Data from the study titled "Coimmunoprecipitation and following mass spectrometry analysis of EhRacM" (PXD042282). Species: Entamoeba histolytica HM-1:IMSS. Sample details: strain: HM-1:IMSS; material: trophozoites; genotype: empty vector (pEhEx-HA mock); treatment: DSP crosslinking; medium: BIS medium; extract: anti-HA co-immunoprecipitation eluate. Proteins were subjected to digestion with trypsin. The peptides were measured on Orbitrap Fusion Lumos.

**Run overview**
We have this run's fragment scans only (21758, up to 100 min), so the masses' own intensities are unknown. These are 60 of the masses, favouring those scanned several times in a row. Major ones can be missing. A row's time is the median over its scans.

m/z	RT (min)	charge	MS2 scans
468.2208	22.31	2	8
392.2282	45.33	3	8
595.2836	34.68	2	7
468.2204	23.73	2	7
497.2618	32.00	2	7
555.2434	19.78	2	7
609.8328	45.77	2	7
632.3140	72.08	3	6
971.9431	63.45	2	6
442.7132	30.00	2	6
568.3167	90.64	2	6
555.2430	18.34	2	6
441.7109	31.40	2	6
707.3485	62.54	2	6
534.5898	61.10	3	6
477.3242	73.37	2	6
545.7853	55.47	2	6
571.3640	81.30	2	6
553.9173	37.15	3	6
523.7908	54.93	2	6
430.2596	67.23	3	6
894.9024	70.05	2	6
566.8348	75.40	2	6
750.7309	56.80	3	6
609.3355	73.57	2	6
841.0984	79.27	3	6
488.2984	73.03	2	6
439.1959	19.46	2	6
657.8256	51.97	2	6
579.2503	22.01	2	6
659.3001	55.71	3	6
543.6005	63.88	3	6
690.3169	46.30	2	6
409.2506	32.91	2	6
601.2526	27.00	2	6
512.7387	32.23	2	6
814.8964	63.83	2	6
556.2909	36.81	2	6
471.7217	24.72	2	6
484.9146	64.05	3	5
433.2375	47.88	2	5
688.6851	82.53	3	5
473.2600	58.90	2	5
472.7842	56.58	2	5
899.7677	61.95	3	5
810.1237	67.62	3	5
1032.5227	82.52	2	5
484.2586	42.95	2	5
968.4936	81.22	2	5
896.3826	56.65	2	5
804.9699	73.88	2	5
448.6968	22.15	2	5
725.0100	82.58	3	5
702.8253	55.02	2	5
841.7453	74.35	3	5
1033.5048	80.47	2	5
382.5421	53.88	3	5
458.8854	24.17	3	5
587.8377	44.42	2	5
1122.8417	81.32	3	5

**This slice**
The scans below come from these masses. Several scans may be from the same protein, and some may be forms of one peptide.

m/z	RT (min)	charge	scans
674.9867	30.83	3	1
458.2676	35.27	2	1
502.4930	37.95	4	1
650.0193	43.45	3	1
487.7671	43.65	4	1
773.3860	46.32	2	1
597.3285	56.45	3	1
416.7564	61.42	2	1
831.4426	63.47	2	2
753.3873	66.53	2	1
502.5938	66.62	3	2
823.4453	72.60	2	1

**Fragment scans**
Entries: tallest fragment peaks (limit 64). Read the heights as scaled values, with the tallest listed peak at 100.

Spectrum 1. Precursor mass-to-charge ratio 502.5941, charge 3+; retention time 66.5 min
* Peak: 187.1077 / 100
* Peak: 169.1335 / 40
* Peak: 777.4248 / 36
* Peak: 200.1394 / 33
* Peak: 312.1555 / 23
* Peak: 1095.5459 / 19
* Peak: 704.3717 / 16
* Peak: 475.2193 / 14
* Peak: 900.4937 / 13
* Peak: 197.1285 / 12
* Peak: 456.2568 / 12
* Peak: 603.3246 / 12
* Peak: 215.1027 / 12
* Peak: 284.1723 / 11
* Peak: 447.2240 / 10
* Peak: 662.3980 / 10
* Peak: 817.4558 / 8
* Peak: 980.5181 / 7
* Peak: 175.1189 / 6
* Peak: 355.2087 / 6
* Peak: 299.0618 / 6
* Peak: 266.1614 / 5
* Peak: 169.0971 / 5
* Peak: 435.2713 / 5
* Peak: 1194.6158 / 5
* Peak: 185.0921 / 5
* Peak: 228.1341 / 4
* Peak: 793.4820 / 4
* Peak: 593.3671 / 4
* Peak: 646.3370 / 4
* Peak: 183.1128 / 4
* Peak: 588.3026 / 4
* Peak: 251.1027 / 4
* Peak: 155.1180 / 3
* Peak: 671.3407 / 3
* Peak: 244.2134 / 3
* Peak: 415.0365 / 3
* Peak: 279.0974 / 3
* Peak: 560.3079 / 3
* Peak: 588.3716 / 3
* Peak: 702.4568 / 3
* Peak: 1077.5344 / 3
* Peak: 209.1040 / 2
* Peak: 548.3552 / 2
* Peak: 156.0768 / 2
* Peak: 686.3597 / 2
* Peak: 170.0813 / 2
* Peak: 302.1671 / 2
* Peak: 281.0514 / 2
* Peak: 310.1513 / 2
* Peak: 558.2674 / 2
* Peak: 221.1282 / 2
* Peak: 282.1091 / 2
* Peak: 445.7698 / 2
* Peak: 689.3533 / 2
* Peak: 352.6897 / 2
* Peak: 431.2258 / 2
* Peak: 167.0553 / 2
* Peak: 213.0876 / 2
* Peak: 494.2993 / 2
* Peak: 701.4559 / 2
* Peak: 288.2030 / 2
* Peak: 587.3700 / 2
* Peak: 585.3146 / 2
Fragment matches: y(2)+ 284.17 | y(3)+ 355.21 | y(4)+ 456.26 | y(5)+ 603.32 | y(5)++ 302.17 | y(6)+ 704.37 | y(6)++ 352.69 | y(7)+ 817.46 | y(8)+ 980.52 | y(9)+ 1095.55 | y(10)+ 1194.62 | y(11)++ 646.34 | y(11)+++ 431.23 | b(2)+ 215.10 | b(3)+ 312.16 | y(2)-H2O+ 266.16 | y(5)-H2O+ 585.31 | y(6)-H2O+ 686.36 | y(9)-H2O+ 1077.53 | a(2)+ 187.11 | VP-CO internal 169.13 | VP internal 197.13 | AH internal 209.10 | DY-CO internal 251.10 | DY internal 279.10 | TAH internal 310.15 | PVDY internal 475.22 | PVDYL internal 588.30 | PVDYLT internal 689.35
Top candidate: DVPVDYLTFTAHK
How sure: very strong
Probable co-eluting peptide: NIDNIFLR (2+, m/z 502.78): y(1)+ 175.12 | b(2)+ 228.13 | y(2)+ 288.20 | y(3)+ 435.27 | y(4)+ 548.36 | y(5)+ 662.40 | y(6)+ 777.42

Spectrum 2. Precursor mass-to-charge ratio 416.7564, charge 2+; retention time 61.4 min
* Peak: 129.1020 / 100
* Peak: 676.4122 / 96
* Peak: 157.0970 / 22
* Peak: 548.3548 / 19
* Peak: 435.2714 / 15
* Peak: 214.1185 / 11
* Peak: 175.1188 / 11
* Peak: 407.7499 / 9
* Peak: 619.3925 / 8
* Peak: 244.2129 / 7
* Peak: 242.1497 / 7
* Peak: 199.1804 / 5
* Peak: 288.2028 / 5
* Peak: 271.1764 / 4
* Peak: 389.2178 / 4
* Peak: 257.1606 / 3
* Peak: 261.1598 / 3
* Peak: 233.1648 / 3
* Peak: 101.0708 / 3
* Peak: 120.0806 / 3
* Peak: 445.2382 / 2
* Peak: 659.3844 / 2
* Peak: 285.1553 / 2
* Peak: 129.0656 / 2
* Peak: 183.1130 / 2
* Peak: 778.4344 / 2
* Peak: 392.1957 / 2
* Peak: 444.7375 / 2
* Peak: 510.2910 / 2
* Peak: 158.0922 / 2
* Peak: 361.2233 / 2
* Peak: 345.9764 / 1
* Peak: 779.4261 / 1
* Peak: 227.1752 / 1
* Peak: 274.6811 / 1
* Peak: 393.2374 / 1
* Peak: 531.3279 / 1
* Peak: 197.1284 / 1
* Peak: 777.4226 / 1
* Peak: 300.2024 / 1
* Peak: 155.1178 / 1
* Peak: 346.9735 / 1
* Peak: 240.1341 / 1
Fragment matches: y(1)+ 175.12 | y(2)+ 288.20 | y(3)+ 435.27 | y(4)+ 548.35 | y(4)++ 274.68 | y(5)+ 619.39 | y(6)+ 676.41 | b(2)+ 157.10 | b(3)+ 214.12 | b(4)+ 285.16 | y(1)-NH3+ 158.09 | y(2)-NH3+ 271.18 | y(4)-NH3+ 531.33 | y(6)-NH3+ 659.38 | a(2)+ 129.10 | a(4)+ 257.16 | p-H2O++ 407.75 | GA-CO internal 101.07 | GA internal 129.07 | LF-CO internal 233.16 | GAL internal 242.15 | LF internal 261.16 | GALF internal 389.22 | Imm-F 120.08
Top candidate: GVGALFIR
How sure: very strong

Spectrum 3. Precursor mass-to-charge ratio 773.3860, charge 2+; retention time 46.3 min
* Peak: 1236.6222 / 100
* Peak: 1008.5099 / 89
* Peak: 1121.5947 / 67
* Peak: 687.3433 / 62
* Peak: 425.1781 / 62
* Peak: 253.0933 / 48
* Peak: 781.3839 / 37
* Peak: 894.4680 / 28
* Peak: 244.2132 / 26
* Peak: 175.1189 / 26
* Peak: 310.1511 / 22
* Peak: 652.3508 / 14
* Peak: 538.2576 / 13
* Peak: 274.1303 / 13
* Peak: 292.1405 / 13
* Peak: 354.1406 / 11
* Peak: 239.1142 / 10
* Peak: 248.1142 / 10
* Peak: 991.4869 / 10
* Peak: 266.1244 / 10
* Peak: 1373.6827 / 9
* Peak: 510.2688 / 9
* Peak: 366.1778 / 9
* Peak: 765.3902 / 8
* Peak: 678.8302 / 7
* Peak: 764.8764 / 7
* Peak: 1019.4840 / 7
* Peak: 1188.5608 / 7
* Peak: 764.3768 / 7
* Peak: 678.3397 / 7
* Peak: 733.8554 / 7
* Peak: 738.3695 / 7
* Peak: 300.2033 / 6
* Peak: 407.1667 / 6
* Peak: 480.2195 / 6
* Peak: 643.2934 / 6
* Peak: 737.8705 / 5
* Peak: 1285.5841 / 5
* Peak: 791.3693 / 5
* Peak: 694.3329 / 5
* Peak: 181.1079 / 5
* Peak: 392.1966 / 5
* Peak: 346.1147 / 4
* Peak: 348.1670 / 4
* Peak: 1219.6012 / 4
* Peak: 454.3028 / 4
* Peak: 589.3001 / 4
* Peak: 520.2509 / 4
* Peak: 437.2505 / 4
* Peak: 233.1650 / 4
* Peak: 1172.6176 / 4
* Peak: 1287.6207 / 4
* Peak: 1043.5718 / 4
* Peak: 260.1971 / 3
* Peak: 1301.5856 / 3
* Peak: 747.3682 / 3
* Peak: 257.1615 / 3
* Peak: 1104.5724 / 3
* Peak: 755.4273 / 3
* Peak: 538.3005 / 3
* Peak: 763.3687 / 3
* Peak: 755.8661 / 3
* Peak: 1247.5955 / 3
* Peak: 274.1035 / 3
Fragment matches: y(1)+ 175.12 | y(3)+ 437.25 | y(4)+ 538.30 | y(6)+ 781.38 | y(7)+ 894.47 | y(8)+ 1008.51 | y(9)+ 1121.59 | y(10)+ 1236.62 | y(11)+ 1373.68 | y(11)++ 687.34 | y(12)++ 737.87 | b(3)+ 310.15 | b(4)+ 425.18 | b(5)+ 538.26 | b(7)+ 765.39 | y(2)-NH3+ 257.16 | y(6)-H2O+ 763.37 | y(8)-NH3+ 991.49 | y(9)-NH3+ 1104.57 | y(10)-NH3+ 1219.60 | y(11)-H2O++ 678.34 | y(11)-NH3++ 678.83 | b(3)-H2O+ 292.14 | b(4)-H2O+ 407.17 | b(5)-H2O+ 520.25 | a(5)+ 510.27 | p-H2O++ 764.38 | p-NH3++ 764.88 | TH internal 239.11 | HD internal 253.09 | THD internal 354.14 | HDI internal 366.18 | HDIN internal 480.22 | y(12)++ 13C 738.37
Top candidate: ATHDINIENTYVR
How sure: very strong

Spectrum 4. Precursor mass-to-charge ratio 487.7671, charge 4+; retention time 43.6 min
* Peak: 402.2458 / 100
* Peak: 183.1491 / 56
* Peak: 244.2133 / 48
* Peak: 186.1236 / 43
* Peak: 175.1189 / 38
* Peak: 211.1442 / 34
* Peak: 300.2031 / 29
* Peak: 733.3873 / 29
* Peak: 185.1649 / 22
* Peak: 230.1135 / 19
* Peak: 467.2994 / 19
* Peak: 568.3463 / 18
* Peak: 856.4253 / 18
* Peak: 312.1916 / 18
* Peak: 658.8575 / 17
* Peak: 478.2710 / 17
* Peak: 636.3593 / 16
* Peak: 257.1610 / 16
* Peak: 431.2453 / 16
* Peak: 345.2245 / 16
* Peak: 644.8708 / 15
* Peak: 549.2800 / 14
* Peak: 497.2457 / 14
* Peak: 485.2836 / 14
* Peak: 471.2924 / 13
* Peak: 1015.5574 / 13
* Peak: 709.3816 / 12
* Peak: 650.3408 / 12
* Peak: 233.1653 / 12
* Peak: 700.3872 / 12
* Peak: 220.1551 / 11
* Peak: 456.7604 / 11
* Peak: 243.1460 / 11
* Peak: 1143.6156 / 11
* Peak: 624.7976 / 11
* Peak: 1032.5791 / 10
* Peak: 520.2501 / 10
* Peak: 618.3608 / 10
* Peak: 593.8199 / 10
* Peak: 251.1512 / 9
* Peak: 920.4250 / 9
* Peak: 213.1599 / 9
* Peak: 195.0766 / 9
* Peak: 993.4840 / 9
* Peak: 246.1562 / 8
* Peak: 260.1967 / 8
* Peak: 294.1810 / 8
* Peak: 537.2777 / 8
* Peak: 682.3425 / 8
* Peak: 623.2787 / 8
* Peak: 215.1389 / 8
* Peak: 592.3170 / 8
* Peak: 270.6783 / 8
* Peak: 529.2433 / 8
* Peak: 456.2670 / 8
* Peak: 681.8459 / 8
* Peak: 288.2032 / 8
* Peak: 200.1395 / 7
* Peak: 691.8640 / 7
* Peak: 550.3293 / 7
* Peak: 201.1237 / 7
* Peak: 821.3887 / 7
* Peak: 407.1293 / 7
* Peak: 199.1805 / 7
Fragment matches: y(1)+ 175.12 | y(2)+ 288.20 | y(3)+ 345.22 | y(4)+ 402.25 | y(5)+ 549.28 | y(9)+ 920.43 | y(10)++ 529.24 | b(3)+ 257.16 | b(5)+ 467.30 | b(6)+ 568.35 | b(13)++ 636.36 | b(14)++ 700.39 | y(5)-CH4SO+ 485.28 | y(9)-CH4SO+ 856.43 | y(10)-CH4SO+ 993.48 | y(10)-CH4SO++ 497.25 | y(13)-H2O++ 681.85 | y(13)-NH3++ 682.34 | b(6)-H2O+ 550.33 | PIT-H2O internal 294.18 | PIT internal 312.19
Top candidate: AGKPITPLLHGGEQM[+15.9949]GGLR
How sure: very strong

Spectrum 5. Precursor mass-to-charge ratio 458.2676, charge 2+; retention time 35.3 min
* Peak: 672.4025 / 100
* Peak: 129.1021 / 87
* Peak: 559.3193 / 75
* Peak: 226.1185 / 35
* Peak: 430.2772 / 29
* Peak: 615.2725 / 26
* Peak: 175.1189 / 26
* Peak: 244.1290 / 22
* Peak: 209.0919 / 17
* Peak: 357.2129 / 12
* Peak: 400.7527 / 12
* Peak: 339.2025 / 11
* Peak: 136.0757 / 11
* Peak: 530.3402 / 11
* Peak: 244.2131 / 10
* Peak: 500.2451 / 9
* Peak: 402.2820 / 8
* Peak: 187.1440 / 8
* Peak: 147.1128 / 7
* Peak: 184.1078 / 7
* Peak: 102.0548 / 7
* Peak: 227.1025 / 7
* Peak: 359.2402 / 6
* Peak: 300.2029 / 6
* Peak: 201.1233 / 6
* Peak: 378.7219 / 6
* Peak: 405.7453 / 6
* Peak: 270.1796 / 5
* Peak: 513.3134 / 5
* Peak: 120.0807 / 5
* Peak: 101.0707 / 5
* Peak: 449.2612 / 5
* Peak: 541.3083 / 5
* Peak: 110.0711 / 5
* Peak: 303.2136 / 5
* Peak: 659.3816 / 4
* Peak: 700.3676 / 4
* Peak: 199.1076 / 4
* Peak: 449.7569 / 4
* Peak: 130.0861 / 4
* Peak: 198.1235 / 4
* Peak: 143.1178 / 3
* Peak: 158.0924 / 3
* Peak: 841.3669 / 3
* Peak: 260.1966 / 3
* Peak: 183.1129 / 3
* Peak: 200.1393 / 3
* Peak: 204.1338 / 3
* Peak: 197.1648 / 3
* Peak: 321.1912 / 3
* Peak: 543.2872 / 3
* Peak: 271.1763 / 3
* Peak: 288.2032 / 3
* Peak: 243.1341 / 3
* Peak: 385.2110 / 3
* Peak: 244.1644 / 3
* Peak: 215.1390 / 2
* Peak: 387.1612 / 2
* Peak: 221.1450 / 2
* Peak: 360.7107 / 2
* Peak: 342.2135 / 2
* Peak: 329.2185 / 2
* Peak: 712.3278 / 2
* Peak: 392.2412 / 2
Fragment matches: y(1)+ 175.12 | y(2)+ 288.20 | y(3)+ 359.24 | y(4)+ 430.28 | y(5)+ 559.32 | y(6)+ 672.40 | y(7)++ 400.75 | b(2)+ 244.13 | b(3)+ 357.21 | y(1)-NH3+ 158.09 | y(2)-NH3+ 271.18 | y(3)-NH3+ 342.21 | y(5)-H2O+ 541.31 | y(7)-NH3++ 392.24 | b(2)-H2O+ 226.12 | b(2)-NH3+ 227.10 | b(3)-H2O+ 339.20 | a(3)+ 329.22 | p-H2O++ 449.26 | p-NH3++ 449.76 | LE-CO internal 215.14 | LE internal 243.13 | LEAA internal 385.21 | Imm-E 102.05
Top candidate: DKLEAALR
How sure: very strong

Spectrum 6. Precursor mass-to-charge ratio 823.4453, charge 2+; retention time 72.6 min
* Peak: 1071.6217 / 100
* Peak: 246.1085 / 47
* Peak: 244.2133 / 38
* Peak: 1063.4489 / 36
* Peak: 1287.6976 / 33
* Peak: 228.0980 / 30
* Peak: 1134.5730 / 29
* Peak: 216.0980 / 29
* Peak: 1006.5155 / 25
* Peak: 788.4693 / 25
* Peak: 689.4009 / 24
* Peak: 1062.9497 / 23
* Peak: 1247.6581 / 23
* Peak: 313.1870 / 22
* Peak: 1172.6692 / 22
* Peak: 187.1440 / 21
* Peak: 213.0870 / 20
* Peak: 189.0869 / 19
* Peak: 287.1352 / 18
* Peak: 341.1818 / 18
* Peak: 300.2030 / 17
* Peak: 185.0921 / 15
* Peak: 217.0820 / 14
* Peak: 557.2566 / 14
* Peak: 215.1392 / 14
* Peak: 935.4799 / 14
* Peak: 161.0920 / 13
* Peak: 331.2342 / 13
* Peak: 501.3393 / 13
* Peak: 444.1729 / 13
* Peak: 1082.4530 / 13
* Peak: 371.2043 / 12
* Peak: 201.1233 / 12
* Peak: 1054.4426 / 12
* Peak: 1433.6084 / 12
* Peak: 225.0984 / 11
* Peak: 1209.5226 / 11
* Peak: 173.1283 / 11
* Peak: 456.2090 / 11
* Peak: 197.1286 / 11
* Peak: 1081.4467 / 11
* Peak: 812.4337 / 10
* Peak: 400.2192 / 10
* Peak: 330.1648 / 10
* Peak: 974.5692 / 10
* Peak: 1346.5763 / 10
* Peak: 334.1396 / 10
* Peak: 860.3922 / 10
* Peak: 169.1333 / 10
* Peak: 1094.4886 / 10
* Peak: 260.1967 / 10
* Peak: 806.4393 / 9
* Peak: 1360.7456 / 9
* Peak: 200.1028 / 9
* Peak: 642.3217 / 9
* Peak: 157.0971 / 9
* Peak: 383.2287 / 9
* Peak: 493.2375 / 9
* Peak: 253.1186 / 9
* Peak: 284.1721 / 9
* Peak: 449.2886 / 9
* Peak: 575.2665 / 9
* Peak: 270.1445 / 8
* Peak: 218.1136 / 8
Fragment matches: y(2)+ 260.20 | y(3)+ 331.23 | y(5)+ 501.34 | y(7)+ 689.40 | y(8)+ 788.47 | y(10)+ 974.57 | y(11)+ 1071.62 | y(12)+ 1172.67 | y(13)+ 1287.70 | b(3)+ 246.11 | b(6)+ 575.27 | b(3)-H2O+ 228.10 | b(4)-H2O+ 341.18 | b(5)-H2O+ 456.21 | b(6)-H2O+ 557.26 | a(3)+ 218.11 | TID internal 330.16 | PSVV internal 383.23
Top candidate: SGTIDTPSVVGMAVALK
How sure: very strong

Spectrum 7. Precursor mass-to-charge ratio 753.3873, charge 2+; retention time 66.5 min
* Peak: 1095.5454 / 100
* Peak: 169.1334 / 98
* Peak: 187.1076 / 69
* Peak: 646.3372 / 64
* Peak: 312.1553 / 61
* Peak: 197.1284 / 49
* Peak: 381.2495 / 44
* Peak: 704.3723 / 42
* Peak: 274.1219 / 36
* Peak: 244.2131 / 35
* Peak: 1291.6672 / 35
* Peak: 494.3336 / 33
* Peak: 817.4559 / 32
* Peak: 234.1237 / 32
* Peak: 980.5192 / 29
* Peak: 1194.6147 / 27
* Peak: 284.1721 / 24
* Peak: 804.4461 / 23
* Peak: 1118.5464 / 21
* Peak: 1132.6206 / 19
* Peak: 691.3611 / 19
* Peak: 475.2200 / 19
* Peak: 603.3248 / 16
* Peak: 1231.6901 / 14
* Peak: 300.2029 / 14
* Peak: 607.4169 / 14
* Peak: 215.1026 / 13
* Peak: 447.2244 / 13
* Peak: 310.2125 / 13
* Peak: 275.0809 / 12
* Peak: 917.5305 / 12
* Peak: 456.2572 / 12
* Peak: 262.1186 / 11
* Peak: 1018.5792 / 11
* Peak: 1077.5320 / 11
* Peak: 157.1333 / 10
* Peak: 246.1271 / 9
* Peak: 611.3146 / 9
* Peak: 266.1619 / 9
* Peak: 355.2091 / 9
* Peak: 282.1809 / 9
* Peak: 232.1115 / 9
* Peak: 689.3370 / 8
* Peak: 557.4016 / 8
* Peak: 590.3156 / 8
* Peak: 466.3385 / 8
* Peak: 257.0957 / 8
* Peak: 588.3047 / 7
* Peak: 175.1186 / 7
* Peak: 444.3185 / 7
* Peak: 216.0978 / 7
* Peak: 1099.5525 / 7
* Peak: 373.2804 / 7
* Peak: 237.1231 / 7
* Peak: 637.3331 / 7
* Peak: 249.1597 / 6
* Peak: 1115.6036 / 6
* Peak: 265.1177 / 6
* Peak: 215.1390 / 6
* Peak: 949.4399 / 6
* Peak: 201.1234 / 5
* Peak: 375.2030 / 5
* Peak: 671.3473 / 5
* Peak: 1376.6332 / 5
The same neutral mass as scan 1, at another charge and at about the same time. The peaks in common include that scan's y(4)+, y(5)+, y(6)+, y(7)+, y(8)+, y(9)+, y(10)+ and y(11)++.
Fragment matches: y(2)+ 284.17 | y(3)+ 355.21 | y(4)+ 456.26 | y(5)+ 603.32 | y(6)+ 704.37 | y(7)+ 817.46 | y(8)+ 980.52 | y(9)+ 1095.55 | y(10)+ 1194.61 | y(11)+ 1291.67 | y(11)++ 646.34 | b(2)+ 215.10 | b(3)+ 312.16 | y(2)-H2O+ 266.16 | y(9)-H2O+ 1077.53 | y(11)-H2O++ 637.33 | a(2)+ 187.11 | VP-CO internal 169.13 | VP internal 197.13 | LT internal 215.14 | PVDY internal 475.22 | PVDYL internal 588.30
Top candidate: DVPVDYLTFTAHK
How sure: very strong

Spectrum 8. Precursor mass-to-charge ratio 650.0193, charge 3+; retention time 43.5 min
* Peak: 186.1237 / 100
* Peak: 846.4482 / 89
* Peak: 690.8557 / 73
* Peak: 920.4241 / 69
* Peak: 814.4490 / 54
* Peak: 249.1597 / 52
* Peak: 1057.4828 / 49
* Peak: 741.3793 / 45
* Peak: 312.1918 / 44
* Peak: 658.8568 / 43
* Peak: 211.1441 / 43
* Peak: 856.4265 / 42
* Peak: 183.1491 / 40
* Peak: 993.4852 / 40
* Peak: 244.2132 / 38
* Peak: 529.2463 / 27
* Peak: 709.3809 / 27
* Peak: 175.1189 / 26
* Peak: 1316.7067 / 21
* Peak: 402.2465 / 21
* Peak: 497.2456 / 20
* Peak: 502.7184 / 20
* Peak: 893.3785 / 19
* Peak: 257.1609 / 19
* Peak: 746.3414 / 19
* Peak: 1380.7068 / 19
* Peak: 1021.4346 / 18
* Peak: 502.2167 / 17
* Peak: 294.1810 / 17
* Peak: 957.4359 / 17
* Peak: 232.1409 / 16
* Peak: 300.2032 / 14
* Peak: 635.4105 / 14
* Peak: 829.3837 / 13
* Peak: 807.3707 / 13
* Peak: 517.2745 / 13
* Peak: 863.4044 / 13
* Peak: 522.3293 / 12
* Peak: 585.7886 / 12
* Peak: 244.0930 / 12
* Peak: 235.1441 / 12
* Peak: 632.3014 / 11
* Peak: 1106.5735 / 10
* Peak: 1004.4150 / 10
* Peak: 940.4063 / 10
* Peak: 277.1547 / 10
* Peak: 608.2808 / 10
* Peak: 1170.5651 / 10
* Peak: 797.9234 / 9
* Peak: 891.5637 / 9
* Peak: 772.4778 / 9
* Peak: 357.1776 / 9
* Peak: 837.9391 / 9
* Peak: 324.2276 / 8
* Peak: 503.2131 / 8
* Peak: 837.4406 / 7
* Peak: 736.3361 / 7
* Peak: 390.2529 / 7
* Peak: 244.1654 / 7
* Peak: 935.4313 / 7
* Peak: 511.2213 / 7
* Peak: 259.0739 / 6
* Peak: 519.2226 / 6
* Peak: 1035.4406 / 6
Same neutral mass as scan 4, in a different charge state and at about the same time. Shared peaks include that scan's b(3)+, y(1)+, y(4)+, y(9)+ and y(10)++.
Fragment matches: y(1)+ 175.12 | y(4)+ 402.25 | y(8)+ 863.40 | y(9)+ 920.42 | y(10)+ 1057.48 | y(10)++ 529.25 | y(11)+ 1170.57 | y(11)++ 585.79 | y(13)+ 1380.71 | y(13)++ 690.86 | y(14)++ 741.38 | y(15)++ 797.92 | y(16)++ 846.45 | b(3)+ 257.16 | b(9)+ 891.56 | y(9)-CH4SO+ 856.43 | y(10)-CH4SO+ 993.49 | y(10)-CH4SO++ 497.25 | y(11)-CH4SO+ 1106.57 | y(13)-CH4SO+ 1316.71 | y(13)-CH4SO++ 658.86 | y(14)-CH4SO++ 709.38 | y(16)-CH4SO++ 814.45 | y(16)-H2O++ 837.44 | y(16)-NH3++ 837.94 | GGE internal 244.09 | PIT-H2O internal 294.18 | PIT internal 312.19 | PLL internal 324.23 | PITPL internal 522.33 | PITPLL internal 635.41
Top candidate: AGKPITPLLHGGEQM[+15.9949]GGLR
How sure: very strong
Probable co-eluting peptide: YIQM[+15.9949]NDDGIGR (2+, m/z 649.30): y(2)+ 232.14 | b(2)+ 277.15 | y(5)+ 517.27 | y(6)+ 632.30 | y(7)+ 746.34 | y(8)+ 893.38 | y(9)+ 1021.43

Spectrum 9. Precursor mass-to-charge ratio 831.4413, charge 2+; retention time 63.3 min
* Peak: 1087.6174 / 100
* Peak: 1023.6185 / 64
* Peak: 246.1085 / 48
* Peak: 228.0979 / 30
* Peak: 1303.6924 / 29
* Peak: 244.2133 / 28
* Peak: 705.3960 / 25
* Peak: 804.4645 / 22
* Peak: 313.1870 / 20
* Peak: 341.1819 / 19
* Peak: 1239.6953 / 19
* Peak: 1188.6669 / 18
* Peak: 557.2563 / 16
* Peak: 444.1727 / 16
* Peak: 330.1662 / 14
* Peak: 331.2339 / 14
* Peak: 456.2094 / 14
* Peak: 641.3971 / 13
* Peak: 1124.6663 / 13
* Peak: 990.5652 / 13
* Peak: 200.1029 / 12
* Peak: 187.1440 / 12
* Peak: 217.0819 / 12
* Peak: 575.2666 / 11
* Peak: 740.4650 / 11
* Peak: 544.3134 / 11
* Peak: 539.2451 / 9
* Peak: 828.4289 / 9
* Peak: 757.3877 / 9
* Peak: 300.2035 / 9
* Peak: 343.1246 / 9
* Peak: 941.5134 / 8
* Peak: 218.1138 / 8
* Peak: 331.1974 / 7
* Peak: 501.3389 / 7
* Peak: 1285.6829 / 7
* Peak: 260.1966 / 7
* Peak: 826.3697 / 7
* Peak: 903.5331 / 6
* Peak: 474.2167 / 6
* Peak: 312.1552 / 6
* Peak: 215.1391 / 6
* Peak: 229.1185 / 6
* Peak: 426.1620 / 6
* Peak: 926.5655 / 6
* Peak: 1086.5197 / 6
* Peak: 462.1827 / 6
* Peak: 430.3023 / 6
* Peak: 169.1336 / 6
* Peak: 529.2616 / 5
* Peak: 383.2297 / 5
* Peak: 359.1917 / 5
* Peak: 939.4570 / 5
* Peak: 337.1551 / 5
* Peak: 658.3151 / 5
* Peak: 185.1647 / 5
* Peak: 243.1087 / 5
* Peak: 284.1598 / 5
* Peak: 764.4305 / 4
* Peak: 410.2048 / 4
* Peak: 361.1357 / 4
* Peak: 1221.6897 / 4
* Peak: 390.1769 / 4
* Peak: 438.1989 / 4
Relative to scan 6, the neutral mass is about 15.99 Da heavier. The peaks in common include that scan's b(3)+, b(6)+, y(2)+, y(3)+ and y(5)+. Moved by the same mass: that scan's y(7)+ to 705.40, y(8)+ to 804.46, y(10)+ to 990.57, y(11)+ to 1087.62, y(12)+ to 1188.67.
Fragment matches: y(2)+ 260.20 | y(3)+ 331.23 | y(4)+ 430.30 | y(5)+ 501.34 | y(7)+ 705.40 | y(8)+ 804.46 | y(9)+ 903.53 | y(10)+ 990.57 | y(11)+ 1087.62 | y(11)++ 544.31 | y(12)+ 1188.67 | y(13)+ 1303.69 | b(3)+ 246.11 | b(4)+ 359.19 | b(5)+ 474.22 | b(6)+ 575.27 | y(7)-CH4SO+ 641.40 | y(8)-CH4SO+ 740.47 | y(10)-CH4SO+ 926.57 | y(11)-CH4SO+ 1023.62 | y(12)-CH4SO+ 1124.67 | y(13)-CH4SO+ 1239.70 | y(13)-H2O+ 1285.68 | b(3)-H2O+ 228.10 | b(4)-H2O+ 341.18 | b(5)-H2O+ 456.21 | b(6)-H2O+ 557.26 | a(3)+ 218.11 | a(4)+ 331.20 | TI-CO internal 187.14 | TI internal 215.14 | DT internal 217.08 | ID internal 229.12 | PSV internal 284.16 | TID-H2O internal 312.16 | TID internal 330.17 | PSVV internal 383.23
Top candidate: SGTIDTPSVVGM[+15.9949]AVALK
How sure: very strong

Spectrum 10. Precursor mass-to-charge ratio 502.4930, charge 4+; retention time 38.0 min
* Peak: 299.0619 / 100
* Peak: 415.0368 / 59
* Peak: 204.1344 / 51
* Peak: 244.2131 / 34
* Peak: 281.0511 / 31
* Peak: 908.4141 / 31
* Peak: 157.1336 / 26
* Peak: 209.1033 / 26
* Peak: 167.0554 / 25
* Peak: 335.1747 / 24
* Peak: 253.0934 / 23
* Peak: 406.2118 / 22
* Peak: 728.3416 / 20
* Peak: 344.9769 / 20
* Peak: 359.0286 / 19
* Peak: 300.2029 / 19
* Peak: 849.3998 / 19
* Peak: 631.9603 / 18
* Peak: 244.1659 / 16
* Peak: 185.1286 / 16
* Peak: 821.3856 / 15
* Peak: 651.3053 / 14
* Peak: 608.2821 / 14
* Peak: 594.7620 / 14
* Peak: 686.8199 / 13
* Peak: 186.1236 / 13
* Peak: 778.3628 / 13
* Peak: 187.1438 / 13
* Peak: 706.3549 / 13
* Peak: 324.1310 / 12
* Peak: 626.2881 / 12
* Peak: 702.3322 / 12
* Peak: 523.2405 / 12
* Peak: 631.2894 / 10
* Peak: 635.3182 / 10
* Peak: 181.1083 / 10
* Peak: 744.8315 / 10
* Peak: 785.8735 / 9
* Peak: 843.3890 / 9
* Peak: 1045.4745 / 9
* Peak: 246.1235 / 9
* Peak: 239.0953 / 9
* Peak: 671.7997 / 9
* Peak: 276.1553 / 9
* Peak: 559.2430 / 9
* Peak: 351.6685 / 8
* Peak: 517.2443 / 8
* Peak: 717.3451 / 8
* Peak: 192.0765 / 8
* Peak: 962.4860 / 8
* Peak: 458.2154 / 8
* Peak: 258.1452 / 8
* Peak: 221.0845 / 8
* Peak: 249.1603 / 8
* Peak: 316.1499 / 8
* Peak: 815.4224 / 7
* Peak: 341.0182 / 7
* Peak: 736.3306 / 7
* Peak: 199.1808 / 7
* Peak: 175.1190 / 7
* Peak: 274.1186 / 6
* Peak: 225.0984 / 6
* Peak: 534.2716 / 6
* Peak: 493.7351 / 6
Fragment matches: y(2)+ 204.13 | y(3)+ 335.17 | y(4)+ 406.21 | y(5)+ 534.27 | y(6)+ 635.32 | y(7)+ 706.35 | y(8)+ 821.39 | y(9)+ 908.41 | y(10)+ 1045.47 | y(10)++ 523.24 | y(14)++ 717.35 | y(15)++ 785.87 | y(16)++ 843.39 | y(17)+++ 608.28 | y(18)+++ 631.96 | b(2)+ 185.13 | b(6)+ 631.29 | b(6)++ 316.15 | b(7)+ 702.33 | b(7)++ 351.67 | b(8)+ 815.42 | b(9)+ 962.49 | b(12)++ 651.31 | b(13)++ 686.82 | b(13)+++ 458.22 | y(2)-H2O+ 186.12 | y(5)-NH3+ 517.24 | b(14)-H2O++ 728.34 | a(2)+ 157.13 | AH-CO internal 181.11 | AH internal 209.10 | HS internal 225.10 | HD internal 253.09 | AHD internal 324.13
Top candidate: IAHDHGALFHSDATQAMGK
How sure: very strong

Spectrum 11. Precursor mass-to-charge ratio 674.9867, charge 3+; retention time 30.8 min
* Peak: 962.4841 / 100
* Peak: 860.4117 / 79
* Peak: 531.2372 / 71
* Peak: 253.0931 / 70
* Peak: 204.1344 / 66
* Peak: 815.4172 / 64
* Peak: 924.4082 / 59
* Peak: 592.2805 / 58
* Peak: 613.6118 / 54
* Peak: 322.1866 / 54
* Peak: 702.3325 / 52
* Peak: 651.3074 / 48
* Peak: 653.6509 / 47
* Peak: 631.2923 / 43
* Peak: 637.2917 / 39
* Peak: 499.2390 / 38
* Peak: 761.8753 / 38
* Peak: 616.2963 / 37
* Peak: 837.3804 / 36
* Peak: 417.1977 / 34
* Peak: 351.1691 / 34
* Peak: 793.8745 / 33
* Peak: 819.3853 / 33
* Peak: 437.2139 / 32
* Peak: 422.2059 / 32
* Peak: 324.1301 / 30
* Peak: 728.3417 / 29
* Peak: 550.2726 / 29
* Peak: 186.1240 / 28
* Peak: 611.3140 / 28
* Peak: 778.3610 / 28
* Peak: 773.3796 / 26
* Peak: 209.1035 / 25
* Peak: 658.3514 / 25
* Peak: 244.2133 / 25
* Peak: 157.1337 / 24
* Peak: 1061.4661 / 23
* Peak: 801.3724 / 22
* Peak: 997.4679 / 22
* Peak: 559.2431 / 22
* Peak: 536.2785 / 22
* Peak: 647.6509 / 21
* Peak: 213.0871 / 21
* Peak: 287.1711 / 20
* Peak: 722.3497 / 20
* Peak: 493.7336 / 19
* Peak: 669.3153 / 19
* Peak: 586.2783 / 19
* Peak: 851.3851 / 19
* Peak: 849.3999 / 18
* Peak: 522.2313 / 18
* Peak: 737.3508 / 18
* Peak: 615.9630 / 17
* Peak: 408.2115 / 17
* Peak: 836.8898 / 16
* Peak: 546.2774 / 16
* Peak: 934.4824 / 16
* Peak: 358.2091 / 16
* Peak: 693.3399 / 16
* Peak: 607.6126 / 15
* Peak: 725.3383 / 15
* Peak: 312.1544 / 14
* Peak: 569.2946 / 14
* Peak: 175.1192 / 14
Relative to scan 10, this peptide measures about 16.00 Da heavier. Recurring here: scan 10's b(6)+, b(7)+, b(8)+, b(9)+ and y(2)+. Moved by the same mass: scan 10's y(3)+ to 351.17, y(4)+ to 422.21, y(6)+ to 651.31, y(7)+ to 722.35, y(8)+ to 837.38.
Fragment matches: y(2)+ 204.13 | y(3)+ 351.17 | y(4)+ 422.21 | y(6)+ 651.31 | y(7)+ 722.35 | y(8)+ 837.38 | y(9)+ 924.41 | y(10)+ 1061.47 | y(10)++ 531.24 | y(14)++ 725.34 | y(15)++ 793.87 | y(16)++ 851.39 | y(17)+++ 613.61 | y(18)+++ 637.29 | b(3)+ 322.19 | b(4)+ 437.21 | b(6)+ 631.29 | b(7)+ 702.33 | b(8)+ 815.42 | b(8)++ 408.21 | b(9)+ 962.48 | b(14)++ 737.35 | b(15)++ 801.37 | b(16)++ 836.89 | y(2)-H2O+ 186.12 | y(3)-CH4SO+ 287.17 | y(4)-CH4SO+ 358.21 | y(7)-CH4SO+ 658.35 | y(8)-CH4SO+ 773.38 | y(9)-CH4SO+ 860.41 | y(10)-CH4SO+ 997.47 | y(10)-CH4SO++ 499.24 | y(10)-H2O++ 522.23 | y(14)-CH4SO++ 693.34 | y(15)-CH4SO++ 761.88 | y(16)-CH4SO++ 819.39 | b(14)-H2O++ 728.34 | a(2)+ 157.13 | a(9)+ 934.48 | p-CH4SO+++ 653.65 | p-NH3+++ 669.32 | AH internal 209.10 | HD internal 253.09 | AHD internal 324.13
Top candidate: IAHDHGALFHSDATQAM[+15.9949]GK
How sure: very strong

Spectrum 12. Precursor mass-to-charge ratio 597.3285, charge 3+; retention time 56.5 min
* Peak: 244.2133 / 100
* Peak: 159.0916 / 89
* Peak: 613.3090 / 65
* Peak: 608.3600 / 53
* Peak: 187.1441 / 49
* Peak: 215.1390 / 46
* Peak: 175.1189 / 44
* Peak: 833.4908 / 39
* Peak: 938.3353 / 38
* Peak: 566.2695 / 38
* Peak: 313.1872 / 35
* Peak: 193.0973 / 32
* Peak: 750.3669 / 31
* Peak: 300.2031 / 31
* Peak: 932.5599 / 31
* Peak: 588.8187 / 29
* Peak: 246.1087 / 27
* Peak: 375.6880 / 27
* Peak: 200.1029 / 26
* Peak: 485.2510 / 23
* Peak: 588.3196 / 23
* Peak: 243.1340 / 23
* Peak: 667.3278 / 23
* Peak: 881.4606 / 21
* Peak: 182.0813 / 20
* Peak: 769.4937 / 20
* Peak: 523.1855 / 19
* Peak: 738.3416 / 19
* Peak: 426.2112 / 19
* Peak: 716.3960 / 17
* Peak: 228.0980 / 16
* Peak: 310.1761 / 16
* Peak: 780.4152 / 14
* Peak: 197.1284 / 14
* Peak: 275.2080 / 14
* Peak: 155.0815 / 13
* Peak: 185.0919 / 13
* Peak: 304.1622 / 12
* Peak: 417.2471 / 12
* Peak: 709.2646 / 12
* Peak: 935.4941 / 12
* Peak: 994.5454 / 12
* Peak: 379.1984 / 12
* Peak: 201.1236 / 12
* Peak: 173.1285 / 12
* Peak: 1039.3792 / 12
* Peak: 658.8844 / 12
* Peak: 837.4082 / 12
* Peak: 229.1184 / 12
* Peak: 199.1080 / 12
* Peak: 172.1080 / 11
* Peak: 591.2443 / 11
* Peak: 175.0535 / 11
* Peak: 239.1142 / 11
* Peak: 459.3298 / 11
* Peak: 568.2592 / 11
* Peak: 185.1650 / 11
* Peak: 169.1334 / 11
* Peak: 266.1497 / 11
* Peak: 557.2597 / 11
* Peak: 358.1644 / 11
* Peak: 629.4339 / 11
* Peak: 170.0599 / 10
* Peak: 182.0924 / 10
Compared with scan 9, the neutral mass is about 128.10 Da heavier. Shared peaks include scan 9's b(3)+. Shifted by that mass, divided by the ion's charge: scan 9's y(3)+ to 459.33 (y(4)+ here), y(5)+ to 629.43 (y(6)+ here), y(7)+ to 833.49 (y(8)+ here), y(8)+ to 932.56 (y(9)+ here), y(11)++ to 608.36 (y(12)++ here).
Fragment matches: y(2)+ 275.21 | y(4)+ 459.33 | y(6)+ 629.43 | y(8)+ 833.49 | y(8)++ 417.25 | y(9)+ 932.56 | y(12)++ 608.36 | y(13)++ 658.88 | y(14)++ 716.40 | b(3)+ 246.11 | y(8)-CH4SO+ 769.49 | b(3)-H2O+ 228.10 | b(6)-H2O+ 557.26
Top candidate: SGTIDTPSVVGM[+15.9949]AVALKK
How sure: very strong

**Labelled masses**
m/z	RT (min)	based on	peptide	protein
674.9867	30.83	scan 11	IAHDHGALFHSDATQAM[+15.9949]GK	cysteine desulfurase (A0A8U0WPM8)
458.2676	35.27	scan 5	DKLEAALR	cysteine desulfurase (A0A8U0WPM8)
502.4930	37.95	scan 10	IAHDHGALFHSDATQAMGK	cysteine desulfurase (A0A8U0WPM8)
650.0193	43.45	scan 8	AGKPITPLLHGGEQM[+15.9949]GGLR	cysteine desulfurase (A0A8U0WPM8)
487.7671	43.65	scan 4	AGKPITPLLHGGEQM[+15.9949]GGLR	cysteine desulfurase (A0A8U0WPM8)
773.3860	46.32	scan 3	ATHDINIENTYVR	cysteine desulfurase (A0A8U0WPM8)
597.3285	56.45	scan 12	SGTIDTPSVVGM[+15.9949]AVALKK	cysteine desulfurase (A0A8U0WPM8)
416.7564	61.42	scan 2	GVGALFIR	cysteine desulfurase (A0A8U0WPM8)
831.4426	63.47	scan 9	SGTIDTPSVVGM[+15.9949]AVALK	cysteine desulfurase (A0A8U0WPM8)
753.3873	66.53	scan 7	DVPVDYLTFTAHK	cysteine desulfurase (A0A8U0WPM8)
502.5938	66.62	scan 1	DVPVDYLTFTAHK	cysteine desulfurase (A0A8U0WPM8)
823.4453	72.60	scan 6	SGTIDTPSVVGMAVALK	cysteine desulfurase (A0A8U0WPM8)

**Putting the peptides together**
- Scans 1, 2, 3, 4, 5, 6, 7, 8, 9, 10, 11 and 12: 8 peptides of cysteine desulfurase (EHI_136380, A0A8U0WPM8). These scans cover residues 171-189, 196-208, 214-271 and 275-282 of its 390 residues.